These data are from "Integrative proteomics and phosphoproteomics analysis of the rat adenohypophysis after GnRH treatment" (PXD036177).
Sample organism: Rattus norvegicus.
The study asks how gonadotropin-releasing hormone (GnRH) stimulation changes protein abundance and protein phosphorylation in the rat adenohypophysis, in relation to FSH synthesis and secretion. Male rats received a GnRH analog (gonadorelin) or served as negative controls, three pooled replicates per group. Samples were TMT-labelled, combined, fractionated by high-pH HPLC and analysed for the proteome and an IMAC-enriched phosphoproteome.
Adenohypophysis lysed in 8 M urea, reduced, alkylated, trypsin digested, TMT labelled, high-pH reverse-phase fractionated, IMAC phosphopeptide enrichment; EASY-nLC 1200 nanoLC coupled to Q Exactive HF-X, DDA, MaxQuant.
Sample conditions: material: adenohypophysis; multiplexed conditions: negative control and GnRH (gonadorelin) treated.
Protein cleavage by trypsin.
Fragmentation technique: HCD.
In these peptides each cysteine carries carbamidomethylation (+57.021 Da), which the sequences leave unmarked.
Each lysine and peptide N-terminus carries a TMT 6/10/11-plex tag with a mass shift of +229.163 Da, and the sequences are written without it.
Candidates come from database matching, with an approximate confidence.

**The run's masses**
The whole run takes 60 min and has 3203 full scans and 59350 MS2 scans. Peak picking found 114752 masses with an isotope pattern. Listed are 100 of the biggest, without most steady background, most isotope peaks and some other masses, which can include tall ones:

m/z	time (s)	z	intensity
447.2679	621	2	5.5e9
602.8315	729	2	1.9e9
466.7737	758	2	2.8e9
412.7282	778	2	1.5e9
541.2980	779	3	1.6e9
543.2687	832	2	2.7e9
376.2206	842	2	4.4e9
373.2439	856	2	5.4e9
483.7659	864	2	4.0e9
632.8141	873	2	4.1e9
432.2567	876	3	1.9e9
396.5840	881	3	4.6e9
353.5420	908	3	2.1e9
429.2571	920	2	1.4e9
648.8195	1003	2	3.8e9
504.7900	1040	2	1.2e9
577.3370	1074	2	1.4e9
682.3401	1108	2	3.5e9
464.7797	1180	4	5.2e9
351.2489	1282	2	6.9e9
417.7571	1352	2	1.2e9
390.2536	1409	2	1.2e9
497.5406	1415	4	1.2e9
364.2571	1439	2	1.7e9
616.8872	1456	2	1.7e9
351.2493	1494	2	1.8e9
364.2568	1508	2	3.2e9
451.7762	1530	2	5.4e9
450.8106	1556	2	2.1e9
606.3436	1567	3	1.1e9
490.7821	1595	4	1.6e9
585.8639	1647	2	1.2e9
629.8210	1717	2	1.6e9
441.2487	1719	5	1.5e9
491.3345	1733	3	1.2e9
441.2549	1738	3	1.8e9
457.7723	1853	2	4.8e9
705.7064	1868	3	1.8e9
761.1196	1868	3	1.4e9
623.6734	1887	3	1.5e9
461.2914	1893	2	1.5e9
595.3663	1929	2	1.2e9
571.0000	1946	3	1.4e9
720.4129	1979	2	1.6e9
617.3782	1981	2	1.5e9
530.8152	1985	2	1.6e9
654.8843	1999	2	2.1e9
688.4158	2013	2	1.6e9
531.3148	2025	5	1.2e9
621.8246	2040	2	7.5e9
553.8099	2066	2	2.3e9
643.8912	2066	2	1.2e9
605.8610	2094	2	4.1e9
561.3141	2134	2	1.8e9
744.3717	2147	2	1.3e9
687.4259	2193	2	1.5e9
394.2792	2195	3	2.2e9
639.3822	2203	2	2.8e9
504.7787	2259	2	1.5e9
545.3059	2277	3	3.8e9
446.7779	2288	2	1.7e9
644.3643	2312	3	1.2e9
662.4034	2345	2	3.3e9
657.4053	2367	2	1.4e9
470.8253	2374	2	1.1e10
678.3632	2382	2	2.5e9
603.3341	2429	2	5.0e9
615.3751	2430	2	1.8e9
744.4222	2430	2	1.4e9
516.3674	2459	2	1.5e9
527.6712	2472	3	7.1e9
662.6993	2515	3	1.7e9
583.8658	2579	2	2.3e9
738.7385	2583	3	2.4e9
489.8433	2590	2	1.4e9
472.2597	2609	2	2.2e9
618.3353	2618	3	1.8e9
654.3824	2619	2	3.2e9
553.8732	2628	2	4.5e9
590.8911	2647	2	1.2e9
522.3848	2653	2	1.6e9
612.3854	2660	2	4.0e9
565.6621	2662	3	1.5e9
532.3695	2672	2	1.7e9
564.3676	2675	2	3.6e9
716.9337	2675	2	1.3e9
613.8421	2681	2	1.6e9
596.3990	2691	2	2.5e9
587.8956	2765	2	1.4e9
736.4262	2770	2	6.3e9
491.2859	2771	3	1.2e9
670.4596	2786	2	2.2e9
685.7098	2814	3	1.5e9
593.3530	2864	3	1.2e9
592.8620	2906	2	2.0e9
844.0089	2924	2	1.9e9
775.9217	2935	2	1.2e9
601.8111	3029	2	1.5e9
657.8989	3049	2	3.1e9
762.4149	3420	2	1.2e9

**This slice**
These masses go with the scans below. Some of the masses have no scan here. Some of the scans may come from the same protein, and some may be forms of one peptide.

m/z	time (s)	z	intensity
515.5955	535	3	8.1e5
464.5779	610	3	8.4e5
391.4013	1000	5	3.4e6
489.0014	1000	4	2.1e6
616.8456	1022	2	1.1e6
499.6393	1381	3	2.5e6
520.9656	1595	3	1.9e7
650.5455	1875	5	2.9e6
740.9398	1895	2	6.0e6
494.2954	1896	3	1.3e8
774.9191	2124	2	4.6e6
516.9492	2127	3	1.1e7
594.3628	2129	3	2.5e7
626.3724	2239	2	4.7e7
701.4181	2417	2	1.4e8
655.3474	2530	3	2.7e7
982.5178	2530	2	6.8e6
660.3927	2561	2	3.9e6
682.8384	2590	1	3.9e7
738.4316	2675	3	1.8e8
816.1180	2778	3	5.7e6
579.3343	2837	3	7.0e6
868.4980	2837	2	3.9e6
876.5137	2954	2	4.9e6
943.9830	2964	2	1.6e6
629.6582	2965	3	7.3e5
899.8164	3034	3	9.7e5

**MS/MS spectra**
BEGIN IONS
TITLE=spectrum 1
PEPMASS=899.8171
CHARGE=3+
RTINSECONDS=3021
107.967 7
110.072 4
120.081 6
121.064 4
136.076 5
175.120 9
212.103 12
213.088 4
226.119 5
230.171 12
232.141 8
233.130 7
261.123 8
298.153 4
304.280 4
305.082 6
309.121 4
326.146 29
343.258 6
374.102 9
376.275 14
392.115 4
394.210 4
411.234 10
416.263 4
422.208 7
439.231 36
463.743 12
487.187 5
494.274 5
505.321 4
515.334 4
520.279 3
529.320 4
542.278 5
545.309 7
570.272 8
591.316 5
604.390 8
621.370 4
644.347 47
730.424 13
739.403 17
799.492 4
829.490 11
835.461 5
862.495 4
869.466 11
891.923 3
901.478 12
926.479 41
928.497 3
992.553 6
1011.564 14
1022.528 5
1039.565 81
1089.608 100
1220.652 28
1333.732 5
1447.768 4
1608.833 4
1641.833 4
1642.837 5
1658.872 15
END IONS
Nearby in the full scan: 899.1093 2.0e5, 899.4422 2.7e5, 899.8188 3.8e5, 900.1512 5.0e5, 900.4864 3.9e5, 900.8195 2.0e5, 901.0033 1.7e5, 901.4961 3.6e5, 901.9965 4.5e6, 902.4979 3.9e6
Peak identities: y1 +R (175.120) | y2 +G (232.141) | y4 +AI (416.263) | y5 +V (515.334) | y7 +SQ (730.424) | y8 +V (829.490) | y9 +Y (992.553) | y10 +P (1089.608) | y10++ (545.309) | y11 +M (1220.652) | y12 +L (1333.732) | y13 +N (1447.768) | y15 +PN (1658.872) | b1 +I (343.258) | b3 +GE (529.320) | b4 +D (644.347) | b6 +PQ (869.466) | b7 +G (926.479) | b8 +I (1039.565) | b13 (1608.833) | y15-NH3 (1641.833) | a8 (1011.564) | internal PN (212.103) | internal DP (213.088) | internal PQ (226.119) | internal PY-CO (233.130) | internal PY (261.123) | internal PNN (326.146) | internal IPNN (439.231) | internal PNNLM (570.272) | immonium Y (136.076) | intact tag (230.171) | y15-NH3 iso1 (1642.837)
Candidates:
#1 IGEDPQGIPNNLMPYVSQVAIGR | very high
Source protein: UDP-glucose 4-epimerase (Gale, P18645)

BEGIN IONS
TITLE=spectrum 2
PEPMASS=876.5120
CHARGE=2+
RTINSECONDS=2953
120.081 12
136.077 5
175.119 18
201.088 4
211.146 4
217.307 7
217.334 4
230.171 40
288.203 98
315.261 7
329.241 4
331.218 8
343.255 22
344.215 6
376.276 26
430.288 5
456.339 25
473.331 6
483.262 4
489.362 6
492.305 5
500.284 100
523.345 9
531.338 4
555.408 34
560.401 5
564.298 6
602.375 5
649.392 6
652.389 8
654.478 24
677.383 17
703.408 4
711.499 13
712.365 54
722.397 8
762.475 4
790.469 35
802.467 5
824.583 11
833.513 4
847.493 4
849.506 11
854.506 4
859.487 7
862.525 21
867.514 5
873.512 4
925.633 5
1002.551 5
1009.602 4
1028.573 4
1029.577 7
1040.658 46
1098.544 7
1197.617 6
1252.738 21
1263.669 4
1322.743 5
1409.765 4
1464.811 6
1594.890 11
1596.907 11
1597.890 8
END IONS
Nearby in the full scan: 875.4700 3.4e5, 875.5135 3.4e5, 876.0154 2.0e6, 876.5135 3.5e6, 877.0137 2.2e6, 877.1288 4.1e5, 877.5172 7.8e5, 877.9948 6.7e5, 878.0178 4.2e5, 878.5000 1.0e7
Peak identities: y1 +R (175.119) | y2 +I (288.203) | y4 +PD (500.284) | y6 +PD (712.365) | y10 (1098.544) | y11 +V (1197.617) | y13 +LV (1409.765) | b1 +L (343.255) | b2 +L (456.339) | b3 +V (555.408) | b4 +V (654.478) | b5 +G (711.499) | b6 +I (824.583) | b7 +T (925.633) | b8 +D (1040.658) | b10 +PD (1252.738) | b12 +PD (1464.811) | y4-NH3 (483.262) | a1 (315.261) | intact tag (230.171)
Candidates:
#1 LLVVGITDPDPDIR | very high
Source protein: Serine/threonine-protein kinase mTOR (Mtor, P42346)

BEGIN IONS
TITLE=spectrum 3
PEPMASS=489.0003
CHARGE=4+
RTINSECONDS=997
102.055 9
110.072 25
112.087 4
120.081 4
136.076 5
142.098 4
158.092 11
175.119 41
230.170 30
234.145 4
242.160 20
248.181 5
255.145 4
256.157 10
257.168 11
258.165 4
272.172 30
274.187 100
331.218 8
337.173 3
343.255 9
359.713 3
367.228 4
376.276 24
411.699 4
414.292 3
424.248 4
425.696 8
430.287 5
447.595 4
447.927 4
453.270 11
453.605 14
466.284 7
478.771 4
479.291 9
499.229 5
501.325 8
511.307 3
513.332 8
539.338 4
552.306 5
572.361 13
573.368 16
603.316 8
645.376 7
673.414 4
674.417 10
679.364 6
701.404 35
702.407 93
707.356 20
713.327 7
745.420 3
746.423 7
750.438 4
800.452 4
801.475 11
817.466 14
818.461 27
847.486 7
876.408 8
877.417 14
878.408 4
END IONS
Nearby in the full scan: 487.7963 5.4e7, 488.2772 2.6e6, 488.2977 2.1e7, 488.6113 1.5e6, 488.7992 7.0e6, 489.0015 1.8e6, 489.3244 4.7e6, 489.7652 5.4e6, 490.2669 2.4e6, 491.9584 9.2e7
Peak identities: y1 +K (376.276) | y2 +H (513.332) | y2++ (257.168) | y6++ (478.771) | y7++ +F (552.306) | b1 +H (367.228) | b4 +CAD (713.327) | b5++ +H (425.696) | b6++ +F (499.229) | immonium E (102.055) | immonium H (110.072) | immonium F (120.081) | intact tag (230.170)
Candidates:
#1 HCADHFLNSEHK | high
Source protein: Serine/threonine-protein kinase mTOR (Mtor, P42346)

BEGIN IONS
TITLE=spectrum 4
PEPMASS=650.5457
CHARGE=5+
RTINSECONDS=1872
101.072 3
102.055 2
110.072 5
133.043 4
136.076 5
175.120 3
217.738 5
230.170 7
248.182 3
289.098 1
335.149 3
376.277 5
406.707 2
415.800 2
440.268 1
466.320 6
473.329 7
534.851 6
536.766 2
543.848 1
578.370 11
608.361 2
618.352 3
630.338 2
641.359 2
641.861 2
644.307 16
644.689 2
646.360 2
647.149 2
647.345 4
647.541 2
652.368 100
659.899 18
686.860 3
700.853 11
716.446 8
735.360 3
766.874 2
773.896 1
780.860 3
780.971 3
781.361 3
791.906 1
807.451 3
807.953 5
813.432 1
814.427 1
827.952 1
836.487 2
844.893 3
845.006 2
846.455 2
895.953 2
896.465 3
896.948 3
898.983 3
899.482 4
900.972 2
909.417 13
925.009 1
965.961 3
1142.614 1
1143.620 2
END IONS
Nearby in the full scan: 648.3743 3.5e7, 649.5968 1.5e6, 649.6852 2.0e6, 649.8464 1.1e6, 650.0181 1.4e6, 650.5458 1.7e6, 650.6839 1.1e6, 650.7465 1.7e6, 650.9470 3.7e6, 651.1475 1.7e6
Peak identities: y1 +K (376.277) | y2 +P (473.329) | y3++ +K (415.800) | y4++ +T (466.320) | y5++ +H (534.851) | y6++ +S (578.370) | y7++ +Y (659.899) | y7+++ (440.268) | y8++ +I (716.446) | y9++ +E (780.971) | y10++ +Q (845.006) | y11++ +C (925.009) | b4++ (406.707) | b6++ +PY (536.766) | b8++ +TN (644.307) | b9++ +L (700.853) | b10++ +C (780.860) | b11++ +Q (844.893) | b12++ +E (909.417) | b13++ +I (965.961) | y10-NH3++ (836.487) | precursor-NH3^5 (647.149) | internal CQ (289.098) | immonium Q (101.072) | immonium E (102.055) | immonium H (110.072) | immonium C(cam) (133.043) | immonium Y (136.076) | intact tag (230.170) | precursor-NH3^5 iso1 (647.345) | precursor-NH3^5 iso2 (647.541) | b10++ iso1 (781.361)
Candidates:
#1 HRCEPYTNLCQEIYSHTKPK | very high
Source protein: MICOS complex subunit (Apoo, M0R7V3)

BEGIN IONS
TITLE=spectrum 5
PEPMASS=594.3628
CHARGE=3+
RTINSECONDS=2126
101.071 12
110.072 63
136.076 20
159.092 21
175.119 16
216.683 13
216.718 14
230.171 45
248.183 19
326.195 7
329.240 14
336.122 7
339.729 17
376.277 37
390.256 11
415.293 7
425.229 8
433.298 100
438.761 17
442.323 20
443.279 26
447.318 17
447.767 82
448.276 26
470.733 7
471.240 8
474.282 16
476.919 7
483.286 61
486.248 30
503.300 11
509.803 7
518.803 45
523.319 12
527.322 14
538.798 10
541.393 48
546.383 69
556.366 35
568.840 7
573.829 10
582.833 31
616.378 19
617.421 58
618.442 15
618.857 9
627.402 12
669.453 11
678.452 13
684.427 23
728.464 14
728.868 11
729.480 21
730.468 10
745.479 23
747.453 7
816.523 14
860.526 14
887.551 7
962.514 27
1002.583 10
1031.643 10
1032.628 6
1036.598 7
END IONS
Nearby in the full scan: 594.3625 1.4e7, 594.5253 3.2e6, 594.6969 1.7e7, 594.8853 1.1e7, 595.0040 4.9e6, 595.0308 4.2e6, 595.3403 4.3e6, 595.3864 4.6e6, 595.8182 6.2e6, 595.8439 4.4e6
Peak identities: y1 +K (376.277) | y2 +G (433.298) | y3 +L (546.383) | y4 +A (617.421) | y5 +Q (745.479) | y6 +A (816.523) | y7 +A (887.551) | y8 +D (1002.583) | b1 +V (329.240) | b2 +L (442.323) | b3 +V (541.393) | b4 +H (678.452) | b4++ (339.729) | b5++ +T (390.256) | b6++ +D (447.767) | b7++ +A (483.286) | b8 +A (1036.598) | b8++ (518.803) | b9++ +Q (582.833) | b6-H2O++ (438.761) | b7-H2O++ (474.282) | b8-H2O++ (509.803) | b9-H2O++ (573.829) | immonium Q (101.071) | immonium H (110.072) | intact tag (230.171)
Candidates:
#1 VLVHTDAAQALGK | very high
Source protein: Selenocysteine lyase (Scly, Q68FT9)

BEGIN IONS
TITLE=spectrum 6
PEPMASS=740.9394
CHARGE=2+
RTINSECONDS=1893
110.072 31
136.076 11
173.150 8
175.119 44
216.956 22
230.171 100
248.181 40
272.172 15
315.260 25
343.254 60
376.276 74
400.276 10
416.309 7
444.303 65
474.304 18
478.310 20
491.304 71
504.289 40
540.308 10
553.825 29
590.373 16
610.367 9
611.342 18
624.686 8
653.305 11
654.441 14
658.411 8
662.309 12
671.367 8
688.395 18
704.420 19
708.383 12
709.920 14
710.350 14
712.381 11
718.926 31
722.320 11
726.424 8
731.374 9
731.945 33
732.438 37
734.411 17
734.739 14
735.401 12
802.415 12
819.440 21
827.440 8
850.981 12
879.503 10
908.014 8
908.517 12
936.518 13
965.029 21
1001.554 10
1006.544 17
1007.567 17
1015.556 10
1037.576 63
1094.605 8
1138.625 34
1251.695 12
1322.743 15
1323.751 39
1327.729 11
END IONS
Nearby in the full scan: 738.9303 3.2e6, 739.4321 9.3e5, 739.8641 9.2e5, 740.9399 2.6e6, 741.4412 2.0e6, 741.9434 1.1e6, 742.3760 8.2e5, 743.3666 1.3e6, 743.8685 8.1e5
Peak identities: y1 +R (175.119) | y4 +VIS (474.304) | y7 +SHE (827.440) | y9 +PL (1037.576) | y10 +T (1138.625) | b1 +L (343.254) | b2 +T (444.303) | b4 +PL (654.441) | b7 +SHE (1007.567) | b7++ (504.289) | b8++ +V (553.825) | b9++ +I (610.367) | a1 (315.260) | a2 (416.309) | immonium H (110.072) | intact tag (230.171)
Candidates:
#1 LTPLSHEVISR | very high
Source protein: Eukaryotic translation initiation factor 2 subunit 3, X-linked (Eif2s3, P81795)

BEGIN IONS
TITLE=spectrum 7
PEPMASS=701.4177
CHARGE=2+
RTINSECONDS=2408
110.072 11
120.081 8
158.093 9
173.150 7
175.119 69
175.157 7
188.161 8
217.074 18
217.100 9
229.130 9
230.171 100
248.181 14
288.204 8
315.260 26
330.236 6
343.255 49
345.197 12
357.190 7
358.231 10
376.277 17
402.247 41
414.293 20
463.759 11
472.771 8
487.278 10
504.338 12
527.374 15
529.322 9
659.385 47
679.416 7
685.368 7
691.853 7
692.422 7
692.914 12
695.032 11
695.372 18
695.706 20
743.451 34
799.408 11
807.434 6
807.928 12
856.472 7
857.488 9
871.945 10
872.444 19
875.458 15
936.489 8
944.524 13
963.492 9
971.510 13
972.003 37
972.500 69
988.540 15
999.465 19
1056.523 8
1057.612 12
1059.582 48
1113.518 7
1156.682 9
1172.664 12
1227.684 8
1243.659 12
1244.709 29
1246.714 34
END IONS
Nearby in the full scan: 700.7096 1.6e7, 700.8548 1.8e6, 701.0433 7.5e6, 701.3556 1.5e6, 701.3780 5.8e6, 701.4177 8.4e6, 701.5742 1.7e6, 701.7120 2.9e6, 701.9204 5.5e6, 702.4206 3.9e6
Peak identities: y1 +R (175.119) | y6 (659.385) | y8 +TD (875.458) | y9 +L (988.540) | y10 +A (1059.582) | b1 +I (343.255) | b2 +A (414.293) | b3 +L (527.374) | b5 +TD (743.451) | b6 +N (857.488) | b7 +S (944.524) | b8 +L (1057.612) | b9 +V (1156.682) | y1-NH3 (158.093) | y2-NH3 (229.130) | y9-NH3 (971.510) | a1 (315.260) | intact tag (230.171)
Candidates:
#1 IALTDNSLVAR | very high
Source protein: Large ribosomal subunit protein uL30 (Rpl7, P05426)

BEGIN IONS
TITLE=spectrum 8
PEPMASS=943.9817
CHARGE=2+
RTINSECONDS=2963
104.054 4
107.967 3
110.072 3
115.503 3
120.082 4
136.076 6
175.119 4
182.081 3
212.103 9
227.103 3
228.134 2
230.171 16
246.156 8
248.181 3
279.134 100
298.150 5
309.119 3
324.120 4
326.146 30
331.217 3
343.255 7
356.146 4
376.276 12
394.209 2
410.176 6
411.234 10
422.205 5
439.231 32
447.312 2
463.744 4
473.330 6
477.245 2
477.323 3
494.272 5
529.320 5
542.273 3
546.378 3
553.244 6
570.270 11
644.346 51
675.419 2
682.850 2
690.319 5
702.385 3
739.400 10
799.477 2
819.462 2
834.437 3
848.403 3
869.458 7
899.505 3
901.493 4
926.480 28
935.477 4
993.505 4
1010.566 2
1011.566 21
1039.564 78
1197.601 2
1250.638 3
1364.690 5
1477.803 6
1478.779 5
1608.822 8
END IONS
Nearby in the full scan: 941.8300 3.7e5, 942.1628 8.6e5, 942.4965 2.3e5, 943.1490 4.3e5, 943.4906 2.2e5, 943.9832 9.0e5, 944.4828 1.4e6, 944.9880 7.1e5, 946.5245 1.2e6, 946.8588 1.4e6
Relative to scan 1, this peptide measures about 810.48 Da lighter. The peaks in common include scan 1's b1, b3, b4, b6, b7, b8 and b13. Moved by the same mass: scan 1's y10 to 279.134 (y2 here), y11 to 410.176 (y3 here), y15 to 848.403 (y7 here).
Peak identities: y1 +Y (182.081) | y2 +P (279.134) | y3 +M (410.176) | y7 (848.403) | b1 +I (343.255) | b3 +GE (529.320) | b4 +D (644.346) | b6 +PQ (869.458) | b7 +G (926.480) | b8 +I (1039.564) | b11 +PNN (1364.690) | b12 +L (1477.803) | b13 +M (1608.822) | a8 (1011.566) | precursor-NH3++ (935.477) | internal PN (212.103) | internal NL (228.134) | internal PNN (326.146) | internal IPNN (439.231) | internal PNNLM (570.270) | immonium M (104.054) | immonium Y (136.076) | intact tag (230.171)
Candidates:
#1 IGEDPQGIPNNLMPY | very high
Source protein: UDP-glucose 4-epimerase (Gale, P18645)

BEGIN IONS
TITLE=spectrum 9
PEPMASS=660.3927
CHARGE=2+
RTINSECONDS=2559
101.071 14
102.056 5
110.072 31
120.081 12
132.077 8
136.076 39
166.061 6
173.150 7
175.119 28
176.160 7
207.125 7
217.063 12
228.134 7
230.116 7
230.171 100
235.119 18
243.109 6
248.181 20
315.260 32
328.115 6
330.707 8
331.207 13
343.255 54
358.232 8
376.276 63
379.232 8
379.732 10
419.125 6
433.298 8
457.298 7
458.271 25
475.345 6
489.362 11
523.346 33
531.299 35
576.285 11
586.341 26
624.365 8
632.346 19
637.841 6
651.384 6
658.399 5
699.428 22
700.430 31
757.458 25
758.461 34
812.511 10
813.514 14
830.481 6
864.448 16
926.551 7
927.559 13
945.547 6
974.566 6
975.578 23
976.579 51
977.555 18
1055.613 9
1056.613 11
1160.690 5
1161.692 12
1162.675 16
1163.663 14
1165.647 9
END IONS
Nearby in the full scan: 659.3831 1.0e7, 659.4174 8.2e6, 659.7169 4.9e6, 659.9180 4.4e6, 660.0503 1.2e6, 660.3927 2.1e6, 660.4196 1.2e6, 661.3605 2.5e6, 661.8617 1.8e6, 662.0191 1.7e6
Peak identities: y1 +R (175.119) | b1 +I (343.255) | b4 +SVE (658.399) | b7 +SIS (945.547) | a1 (315.260) | precursor-H2O++ (651.384) | immonium E (102.056) | intact tag (230.171)
Candidates:
#1 ISVESISSLR | high
Source protein: Nuclear receptor co-repressor 1 (Ncor1, A0ABK0M011)

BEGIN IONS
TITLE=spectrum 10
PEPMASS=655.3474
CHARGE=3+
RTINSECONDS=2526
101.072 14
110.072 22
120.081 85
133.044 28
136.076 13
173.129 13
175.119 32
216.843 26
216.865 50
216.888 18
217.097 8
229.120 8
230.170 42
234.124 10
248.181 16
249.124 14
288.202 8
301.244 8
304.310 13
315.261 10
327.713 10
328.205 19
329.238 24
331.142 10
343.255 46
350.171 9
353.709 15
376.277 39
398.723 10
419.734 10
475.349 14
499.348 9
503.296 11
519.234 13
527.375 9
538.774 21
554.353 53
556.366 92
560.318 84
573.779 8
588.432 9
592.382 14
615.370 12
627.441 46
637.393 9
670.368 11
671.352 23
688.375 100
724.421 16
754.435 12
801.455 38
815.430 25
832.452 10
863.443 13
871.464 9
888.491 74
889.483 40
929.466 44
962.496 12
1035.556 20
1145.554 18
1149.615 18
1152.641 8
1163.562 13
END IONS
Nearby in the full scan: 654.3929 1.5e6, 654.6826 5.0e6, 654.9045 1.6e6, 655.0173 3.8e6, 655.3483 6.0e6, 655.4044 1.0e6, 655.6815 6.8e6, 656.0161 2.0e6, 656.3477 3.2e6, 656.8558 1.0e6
Peak identities: y1 +R (175.119) | y2 +L (288.202) | y4 +SQ (503.296) | y5 +G (560.318) | y6 +Q (688.375) | y7 +I (801.455) | y8 +S (888.491) | y9 +F (1035.556) | y10 +N (1149.615) | b1 +L (343.255) | b3 +PN (554.353) | b5 +TC (815.430) | b6 +N (929.466) | b8 +FS (1163.562) | y6-H2O (670.368) | y6-NH3 (671.352) | y8-NH3 (871.464) | b4-H2O (637.393) | b8-H2O (1145.554) | a1 (315.261) | immonium Q (101.072) | immonium F (120.081) | immonium C(cam) (133.044) | intact tag (230.170)
Candidates:
#1 LPNTCNFSIQGSQLR | very high
Source protein: Selenocysteine lyase (Scly, Q68FT9)

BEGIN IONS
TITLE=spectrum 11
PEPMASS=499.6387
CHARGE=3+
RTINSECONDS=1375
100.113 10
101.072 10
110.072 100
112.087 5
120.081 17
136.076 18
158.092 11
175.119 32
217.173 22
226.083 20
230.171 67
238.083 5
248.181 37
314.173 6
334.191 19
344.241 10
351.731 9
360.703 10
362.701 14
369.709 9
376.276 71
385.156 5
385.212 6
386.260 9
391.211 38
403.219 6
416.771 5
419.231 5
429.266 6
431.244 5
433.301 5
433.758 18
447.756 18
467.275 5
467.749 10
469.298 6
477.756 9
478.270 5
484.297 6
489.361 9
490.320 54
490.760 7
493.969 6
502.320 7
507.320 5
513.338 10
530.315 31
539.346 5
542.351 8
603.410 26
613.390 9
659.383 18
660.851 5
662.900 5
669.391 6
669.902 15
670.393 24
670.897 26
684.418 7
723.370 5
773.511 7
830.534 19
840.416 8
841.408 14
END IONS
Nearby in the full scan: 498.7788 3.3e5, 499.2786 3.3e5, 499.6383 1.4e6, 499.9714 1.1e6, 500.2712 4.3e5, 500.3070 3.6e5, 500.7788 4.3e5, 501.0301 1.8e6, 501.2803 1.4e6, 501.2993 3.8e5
Peak identities: y1 +K (376.276) | y2 +G (433.301) | y3 +G (490.320) | b2++ +KD (351.731) | precursor-NH3+++ (493.969) | immonium F (120.081) | intact tag (230.171)
Candidates:
#1 KDSAFGGK | low
Source protein: Nuclear receptor co-repressor 1 (Ncor1, A0ABK0M011), if the peptide is right

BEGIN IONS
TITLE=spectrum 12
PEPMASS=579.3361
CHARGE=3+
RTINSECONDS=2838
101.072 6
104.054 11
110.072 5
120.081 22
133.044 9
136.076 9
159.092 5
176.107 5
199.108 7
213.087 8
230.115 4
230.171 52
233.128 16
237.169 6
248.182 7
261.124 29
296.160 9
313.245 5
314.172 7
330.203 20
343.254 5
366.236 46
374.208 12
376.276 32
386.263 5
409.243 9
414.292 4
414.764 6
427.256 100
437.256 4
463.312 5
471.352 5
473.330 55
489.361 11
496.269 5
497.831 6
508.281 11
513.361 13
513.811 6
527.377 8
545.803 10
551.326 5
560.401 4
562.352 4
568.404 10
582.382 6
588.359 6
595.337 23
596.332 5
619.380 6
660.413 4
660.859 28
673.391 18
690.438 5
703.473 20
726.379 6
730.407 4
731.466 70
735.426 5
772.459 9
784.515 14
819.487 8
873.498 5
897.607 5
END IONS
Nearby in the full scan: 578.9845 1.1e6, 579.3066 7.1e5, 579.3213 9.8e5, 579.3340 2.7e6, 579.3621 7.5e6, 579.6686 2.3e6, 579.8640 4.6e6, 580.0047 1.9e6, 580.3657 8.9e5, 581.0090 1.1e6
Peak identities: y1 +K (376.276) | y2 +P (473.330) | y2++ (237.169) | y3 +D (588.359) | y4 +F (735.426) | b1 +L (343.254) | b3 +GI (513.361) | b4 +C (673.391) | b5 +V (772.459) | immonium Q (101.072) | immonium F (120.081) | immonium C(cam) (133.044) | intact tag (230.171)
Candidates:
#1 LGICVTQFDPK | very high
Source protein: Selenocysteine-specific elongation factor (Eefsec, A0A8I6AN39)

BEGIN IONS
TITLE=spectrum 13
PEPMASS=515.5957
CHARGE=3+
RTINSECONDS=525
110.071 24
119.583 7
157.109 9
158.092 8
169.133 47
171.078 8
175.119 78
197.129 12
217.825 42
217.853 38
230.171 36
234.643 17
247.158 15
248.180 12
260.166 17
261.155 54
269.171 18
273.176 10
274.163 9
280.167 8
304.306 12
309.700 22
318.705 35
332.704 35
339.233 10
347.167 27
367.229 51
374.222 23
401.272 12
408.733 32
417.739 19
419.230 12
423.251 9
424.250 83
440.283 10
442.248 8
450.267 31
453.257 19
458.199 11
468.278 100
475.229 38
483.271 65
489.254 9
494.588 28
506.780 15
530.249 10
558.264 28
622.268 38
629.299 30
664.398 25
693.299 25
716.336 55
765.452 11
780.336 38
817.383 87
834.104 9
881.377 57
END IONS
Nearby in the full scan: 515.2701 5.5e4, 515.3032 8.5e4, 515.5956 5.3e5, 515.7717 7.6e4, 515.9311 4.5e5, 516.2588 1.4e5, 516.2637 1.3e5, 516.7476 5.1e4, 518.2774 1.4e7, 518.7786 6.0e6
Peak identities: y1 +R (175.119) | y3 +GD (347.167) | y4 +Q (475.229) | y5 +M[Oxidation] (622.268) | y6 +A (693.299) | y7 +S (780.336) | y8 +T (881.377) | b1 +H (367.229) | b2 +T (468.278) | b2++ (234.643) | b4 +PV (664.398) | b4++ (332.704) | b5 +T (765.452) | y1-H2O (157.109) | y1-NH3 (158.092) | y4-NH3 (458.199) | y5-CH4SO (558.264) | y6-CH4SO (629.299) | y7-CH4SO (716.336) | y8-CH4SO (817.383) | y10-H2O++ (530.249) | b2-H2O (450.267) | b3-H2O++ (274.163) | b5-H2O++ (374.222) | b6-H2O++ (417.739) | b7-H2O++ (453.257) | a1 (339.233) | a2 (440.283) | internal PV-CO (169.133) | internal PV (197.129) | immonium H (110.071) | intact tag (230.171)
Candidates:
#1 HTPVTSAM[Oxidation]QGDR | very high
Source protein: Selenocysteine-specific elongation factor (Eefsec, A0A8I6AN39)

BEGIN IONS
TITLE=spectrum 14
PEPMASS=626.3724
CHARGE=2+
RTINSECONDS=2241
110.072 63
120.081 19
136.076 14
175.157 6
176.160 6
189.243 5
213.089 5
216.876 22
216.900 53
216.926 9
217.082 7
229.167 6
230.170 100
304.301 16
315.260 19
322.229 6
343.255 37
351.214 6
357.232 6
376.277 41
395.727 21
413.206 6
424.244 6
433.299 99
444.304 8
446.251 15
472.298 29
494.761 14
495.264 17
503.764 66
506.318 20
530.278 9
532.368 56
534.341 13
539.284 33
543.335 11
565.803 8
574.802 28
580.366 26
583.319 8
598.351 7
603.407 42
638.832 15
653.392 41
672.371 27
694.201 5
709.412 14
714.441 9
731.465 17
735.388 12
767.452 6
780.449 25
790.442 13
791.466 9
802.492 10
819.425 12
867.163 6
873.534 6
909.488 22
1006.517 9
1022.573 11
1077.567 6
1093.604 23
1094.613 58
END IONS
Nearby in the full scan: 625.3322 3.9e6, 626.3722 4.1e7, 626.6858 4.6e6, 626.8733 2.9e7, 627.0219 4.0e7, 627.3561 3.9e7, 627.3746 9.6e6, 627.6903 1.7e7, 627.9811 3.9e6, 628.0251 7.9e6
Peak identities: y1 +K (376.277) | y2 +G (433.299) | y3 +F (580.366) | y4 +E (709.412) | y5 +A (780.449) | y6 +E (909.488) | b1 +L (343.255) | b2 +E (472.298) | b3 +A (543.335) | a1 (315.260) | a2 (444.304) | immonium F (120.081) | intact tag (230.170)
Candidates:
#1 LEAEFGK | very high
Source protein: Selenocysteine lyase (Scly, Q68FT9)
Probable co-eluting peptide: LYFHTDAAQAVGK/3 at m/z 627.02, with b2 (506.318) | y3 (532.368) | y4 (603.407) | b3 (653.392) | y5 (731.465) | b4 (790.442) | y7 (873.534) | b6 (1006.517)

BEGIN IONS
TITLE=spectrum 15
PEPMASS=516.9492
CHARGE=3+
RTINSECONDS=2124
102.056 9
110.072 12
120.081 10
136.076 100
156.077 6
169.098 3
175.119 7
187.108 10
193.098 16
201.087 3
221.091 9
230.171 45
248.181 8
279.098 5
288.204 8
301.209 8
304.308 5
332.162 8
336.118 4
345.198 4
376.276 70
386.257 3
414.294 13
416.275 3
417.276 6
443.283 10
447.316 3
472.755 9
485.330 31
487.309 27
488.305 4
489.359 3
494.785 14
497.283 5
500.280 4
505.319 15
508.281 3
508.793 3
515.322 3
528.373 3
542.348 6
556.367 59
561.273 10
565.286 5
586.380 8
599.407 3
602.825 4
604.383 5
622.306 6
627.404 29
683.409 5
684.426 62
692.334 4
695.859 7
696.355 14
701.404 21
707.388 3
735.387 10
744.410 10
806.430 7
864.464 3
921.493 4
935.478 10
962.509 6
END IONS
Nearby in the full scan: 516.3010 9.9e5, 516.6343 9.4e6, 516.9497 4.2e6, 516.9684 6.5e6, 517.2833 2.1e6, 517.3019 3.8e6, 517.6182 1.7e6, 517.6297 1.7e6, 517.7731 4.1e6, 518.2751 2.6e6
Peak identities: y1 +R (175.119) | y5 (692.334) | b1 +A (301.209) | b3 +AA (443.283) | b4 +V (542.348) | b6 +SD (744.410) | y4-CH4SO (500.280) | immonium E (102.056) | intact tag (230.171)
Candidates:
#1 AAAVSDIQELM[Oxidation]R | low
Source protein: 26S proteasome non-ATPase regulatory subunit 9 (Psmd9, Q9WTV5), if the peptide is right

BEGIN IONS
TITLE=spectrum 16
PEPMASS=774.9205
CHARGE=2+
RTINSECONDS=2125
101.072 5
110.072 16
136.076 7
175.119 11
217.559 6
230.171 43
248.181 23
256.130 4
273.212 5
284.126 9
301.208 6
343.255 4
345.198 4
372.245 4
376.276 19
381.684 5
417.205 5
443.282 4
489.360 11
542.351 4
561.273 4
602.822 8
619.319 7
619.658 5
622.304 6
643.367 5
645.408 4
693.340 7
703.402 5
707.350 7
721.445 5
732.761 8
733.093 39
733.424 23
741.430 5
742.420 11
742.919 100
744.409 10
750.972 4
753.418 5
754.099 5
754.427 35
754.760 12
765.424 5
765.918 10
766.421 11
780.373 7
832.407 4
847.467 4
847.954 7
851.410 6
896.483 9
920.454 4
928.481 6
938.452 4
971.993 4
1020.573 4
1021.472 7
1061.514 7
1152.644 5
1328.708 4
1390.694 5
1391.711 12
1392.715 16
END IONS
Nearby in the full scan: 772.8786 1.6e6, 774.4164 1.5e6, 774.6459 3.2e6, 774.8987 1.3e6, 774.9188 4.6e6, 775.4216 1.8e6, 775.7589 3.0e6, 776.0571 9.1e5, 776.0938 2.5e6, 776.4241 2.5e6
Peak identities: y1 +R (175.119) | y7 (920.454) | b1 +A (301.208) | b2 +A (372.245) | b3 +A (443.282) | b4 +V (542.351) | b6 +SD (744.409) | y6-CH4SO (741.430) | a1 (273.212) | precursor-CH4SO++ (742.919) | precursor-H2O++ (765.918) | immonium Q (101.072) | intact tag (230.171) | precursor-H2O++ iso1 (766.421)
Candidates:
#1 AAAVSDIQELM[Oxidation]R | high
Source protein: 26S proteasome non-ATPase regulatory subunit 9 (Psmd9, Q9WTV5)

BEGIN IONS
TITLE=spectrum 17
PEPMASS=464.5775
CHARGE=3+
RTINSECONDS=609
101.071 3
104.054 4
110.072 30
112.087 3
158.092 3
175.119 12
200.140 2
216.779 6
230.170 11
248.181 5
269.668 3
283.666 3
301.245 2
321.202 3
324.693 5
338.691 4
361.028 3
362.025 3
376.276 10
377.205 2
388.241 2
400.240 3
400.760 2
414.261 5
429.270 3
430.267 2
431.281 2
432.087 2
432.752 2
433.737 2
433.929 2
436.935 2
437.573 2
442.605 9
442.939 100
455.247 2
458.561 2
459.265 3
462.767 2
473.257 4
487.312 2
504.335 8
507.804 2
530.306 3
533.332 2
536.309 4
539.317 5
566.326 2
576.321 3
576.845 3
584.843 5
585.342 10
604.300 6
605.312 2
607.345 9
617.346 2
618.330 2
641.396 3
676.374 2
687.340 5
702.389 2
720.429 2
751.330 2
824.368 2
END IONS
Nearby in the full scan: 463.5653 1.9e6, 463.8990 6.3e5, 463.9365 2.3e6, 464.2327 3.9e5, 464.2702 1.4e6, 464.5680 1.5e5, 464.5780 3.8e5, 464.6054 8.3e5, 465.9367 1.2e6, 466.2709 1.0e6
Peak identities: y1 +K (376.276) | y2 +Q (504.335) | y3 +H (641.396) | y3++ (321.202) | b2 +EN (473.257) | b3 +M (604.300) | b4 +M[Oxidation] (751.330) | y2-NH3 (487.312) | b2-H2O (455.247) | b4-CH4SO (687.340) | immonium Q (101.071) | immonium M (104.054) | immonium H (110.072) | intact tag (230.170)
Candidates:
#1 ENMM[Oxidation]HQK | high
Source protein: NADH-ubiquinone oxidoreductase chain 4 (Mt-nd4, P05508)

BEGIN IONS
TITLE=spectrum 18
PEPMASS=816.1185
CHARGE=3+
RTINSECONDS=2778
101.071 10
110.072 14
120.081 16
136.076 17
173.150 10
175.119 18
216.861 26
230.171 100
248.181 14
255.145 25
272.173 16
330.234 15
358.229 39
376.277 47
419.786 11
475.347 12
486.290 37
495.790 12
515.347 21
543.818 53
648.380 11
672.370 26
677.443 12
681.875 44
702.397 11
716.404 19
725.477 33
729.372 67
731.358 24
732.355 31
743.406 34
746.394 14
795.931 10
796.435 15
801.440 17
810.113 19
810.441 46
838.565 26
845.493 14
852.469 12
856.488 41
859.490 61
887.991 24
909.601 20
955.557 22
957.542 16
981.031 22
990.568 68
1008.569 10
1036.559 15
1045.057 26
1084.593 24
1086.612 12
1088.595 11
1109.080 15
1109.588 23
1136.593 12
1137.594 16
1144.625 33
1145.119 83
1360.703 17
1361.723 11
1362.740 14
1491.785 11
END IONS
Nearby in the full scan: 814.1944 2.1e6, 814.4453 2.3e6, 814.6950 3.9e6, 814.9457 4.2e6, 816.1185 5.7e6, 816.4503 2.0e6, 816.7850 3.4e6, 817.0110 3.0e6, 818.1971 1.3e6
Peak identities: y1 +R (175.119) | y2 +P (272.173) | y6 (729.372) | y7++ +K (543.818) | y9 +FE (1362.740) | y9++ (681.875) | y10 +E (1491.785) | y10++ (746.394) | y11++ +V (795.931) | y12++ +L (852.469) | y13++ +A (887.991) | y14++ +W (981.031) | y15++ +Q (1045.057) | b1 +Q (358.229) | b2 +Q (486.290) | b3 +W (672.370) | b4 +A (743.406) | b5 +L (856.488) | b6 +V (955.557) | b7 +E (1084.593) | b9 +FE (1360.703) | b10++ +K (859.490) | b12++ +PV (957.542) | y2-NH3 (255.145) | y15-NH3++ (1036.559) | a1 (330.234) | precursor-H2O+++ (810.113) | precursor-NH3+++ (810.441) | immonium Q (101.071) | immonium F (120.081) | intact tag (230.171) | y11++ iso1 (796.435)
Candidates:
#1 QQWALVEFEKPVTCPR | very high
Source protein: Selenocysteine-specific elongation factor (Eefsec, A0A8I6AN39)
Probable co-eluting peptide: VSVPLIAQGNSYPSETTVK/3 at m/z 816.80, with y1 (376.277) | y2 (475.347) | y4 (677.443) | b5 (725.477) | b6 (838.565) | b7 (909.601) | y7 (990.568)

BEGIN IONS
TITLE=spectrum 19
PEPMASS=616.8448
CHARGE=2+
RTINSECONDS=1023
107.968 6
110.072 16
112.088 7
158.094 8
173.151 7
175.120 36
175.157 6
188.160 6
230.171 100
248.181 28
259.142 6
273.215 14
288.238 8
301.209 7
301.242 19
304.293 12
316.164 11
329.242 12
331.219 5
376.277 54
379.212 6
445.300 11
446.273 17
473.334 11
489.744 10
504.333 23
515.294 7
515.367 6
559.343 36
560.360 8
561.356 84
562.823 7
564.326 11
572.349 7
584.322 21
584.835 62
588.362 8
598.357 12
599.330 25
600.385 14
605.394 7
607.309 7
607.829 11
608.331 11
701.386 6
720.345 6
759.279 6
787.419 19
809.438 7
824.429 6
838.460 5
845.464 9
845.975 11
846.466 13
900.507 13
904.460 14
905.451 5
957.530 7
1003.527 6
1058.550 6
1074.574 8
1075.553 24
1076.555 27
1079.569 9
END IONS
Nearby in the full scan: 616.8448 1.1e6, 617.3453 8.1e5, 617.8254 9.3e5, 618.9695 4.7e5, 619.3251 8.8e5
Peak identities: y1 +R (175.120) | y4 +IGT (446.273) | y8 (904.460) | b1 +V (329.242) | b5 (787.419) | b6 +I (900.507) | b7 +G (957.530) | y1-NH3 (158.094) | y2-NH3 (259.142) | y3-NH3 (316.164) | a1 (301.242) | precursor-NH3++ (608.331) | immonium R-NH3 (112.088) | intact tag (230.171)
Candidates:
#1 VNQSEIGTR | very high
Source protein: Esco1 protein (Esco1, B2GUX2)

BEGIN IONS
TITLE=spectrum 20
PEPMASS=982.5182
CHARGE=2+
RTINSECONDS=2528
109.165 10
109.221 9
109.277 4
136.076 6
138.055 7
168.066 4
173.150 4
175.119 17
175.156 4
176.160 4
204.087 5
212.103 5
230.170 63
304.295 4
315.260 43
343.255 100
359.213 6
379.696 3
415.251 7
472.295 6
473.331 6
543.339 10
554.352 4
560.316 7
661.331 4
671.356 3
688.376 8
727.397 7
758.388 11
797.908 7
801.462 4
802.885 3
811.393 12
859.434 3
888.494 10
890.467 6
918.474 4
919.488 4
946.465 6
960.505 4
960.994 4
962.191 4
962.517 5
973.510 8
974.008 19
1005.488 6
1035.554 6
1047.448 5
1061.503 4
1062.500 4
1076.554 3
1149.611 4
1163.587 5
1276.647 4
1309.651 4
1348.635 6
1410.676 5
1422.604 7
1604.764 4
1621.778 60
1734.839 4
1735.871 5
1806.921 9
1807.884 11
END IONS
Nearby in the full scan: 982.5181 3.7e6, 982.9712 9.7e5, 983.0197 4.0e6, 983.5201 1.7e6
The same neutral mass as scan 10, at another charge and at about the same time. The peaks in common include scan 10's b8, y1, y5, y6, y7, y8, y9 and y10.
Peak identities: y1 +R (175.119) | y5 (560.316) | y6 +Q (688.376) | y7 +I (801.462) | y8 +S (888.494) | y9 +F (1035.554) | y10 +N (1149.611) | y11 +C (1309.651) | y12 +T (1410.676) | y14 +PN (1621.778) | y14++ (811.393) | b1 +L (343.255) | b3 +PN (554.352) | b7 (1076.554) | b8 +S (1163.587) | b9 +I (1276.647) | y6-NH3 (671.356) | y14-NH3 (1604.764) | y14-NH3++ (802.885) | a1 (315.260) | precursor-H2O++ (973.510) | precursor-NH3++ (974.008) | internal PN (212.103) | intact tag (230.170)
Candidates:
#1 LPNTCNFSIQGSQLR | very high
Source protein: Selenocysteine lyase (Scly, Q68FT9)

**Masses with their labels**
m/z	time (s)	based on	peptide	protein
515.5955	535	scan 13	HTPVTSAM[Oxidation]QGDR	Eefsec
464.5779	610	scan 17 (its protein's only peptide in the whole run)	ENMM[Oxidation]HQK	Mt-nd4 (rests on one peptide)
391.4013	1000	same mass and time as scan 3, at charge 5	HCADHFLNSEHK	Mtor
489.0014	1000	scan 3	HCADHFLNSEHK	Mtor
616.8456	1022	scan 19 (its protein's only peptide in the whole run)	VNQSEIGTR	Esco1 (rests on one peptide)
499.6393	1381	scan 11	KDSAFGGK (uncertain)	Ncor1, if the peptide is right
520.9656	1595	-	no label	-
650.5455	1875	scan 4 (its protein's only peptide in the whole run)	HRCEPYTNLCQEIYSHTKPK	Apoo (rests on one peptide)
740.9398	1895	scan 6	LTPLSHEVISR	Eif2s3
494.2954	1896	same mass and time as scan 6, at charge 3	LTPLSHEVISR	Eif2s3
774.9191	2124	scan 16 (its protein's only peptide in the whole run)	AAAVSDIQELM[Oxidation]R	Psmd9 (rests on one peptide)
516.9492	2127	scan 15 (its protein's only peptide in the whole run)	AAAVSDIQELM[Oxidation]R (uncertain)	Psmd9, if the peptide is right (rests on one peptide)
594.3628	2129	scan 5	VLVHTDAAQALGK	Scly
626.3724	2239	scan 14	LEAEFGK	Scly
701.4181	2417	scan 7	IALTDNSLVAR	Rpl7
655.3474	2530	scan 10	LPNTCNFSIQGSQLR	Scly
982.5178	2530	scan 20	LPNTCNFSIQGSQLR	Scly
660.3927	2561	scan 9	ISVESISSLR	Ncor1
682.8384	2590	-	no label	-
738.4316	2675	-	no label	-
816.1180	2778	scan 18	QQWALVEFEKPVTCPR	Eefsec
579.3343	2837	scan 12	LGICVTQFDPK	Eefsec
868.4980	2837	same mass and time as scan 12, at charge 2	LGICVTQFDPK	Eefsec
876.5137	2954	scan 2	LLVVGITDPDPDIR	Mtor
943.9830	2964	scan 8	IGEDPQGIPNNLMPY	Gale
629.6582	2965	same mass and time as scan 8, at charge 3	IGEDPQGIPNNLMPY	Gale
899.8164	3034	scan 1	IGEDPQGIPNNLMPYVSQVAIGR	Gale

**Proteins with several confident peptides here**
- Scans 1 and 8: 2 peptides of UDP-glucose 4-epimerase (Gale, P18645). These scans cover residues 196-218 of its 347 residues.
- Scans 2 and 3: 2 peptides of Serine/threonine-protein kinase mTOR (Mtor, P42346). These scans cover residues 605-616 and 659-672 of its 2549 residues.
- Scans 5, 10, 14 and 20: 3 peptides of Selenocysteine lyase (Scly, Q68FT9). These scans cover residues 216-228, 322-328 and 342-356 of its 432 residues.
- Scans 12, 13 and 18: 3 peptides of Selenocysteine-specific elongation factor (Eefsec, A0A8I6AN39). These scans cover residues 260-282 and 396-411 of its 586 residues.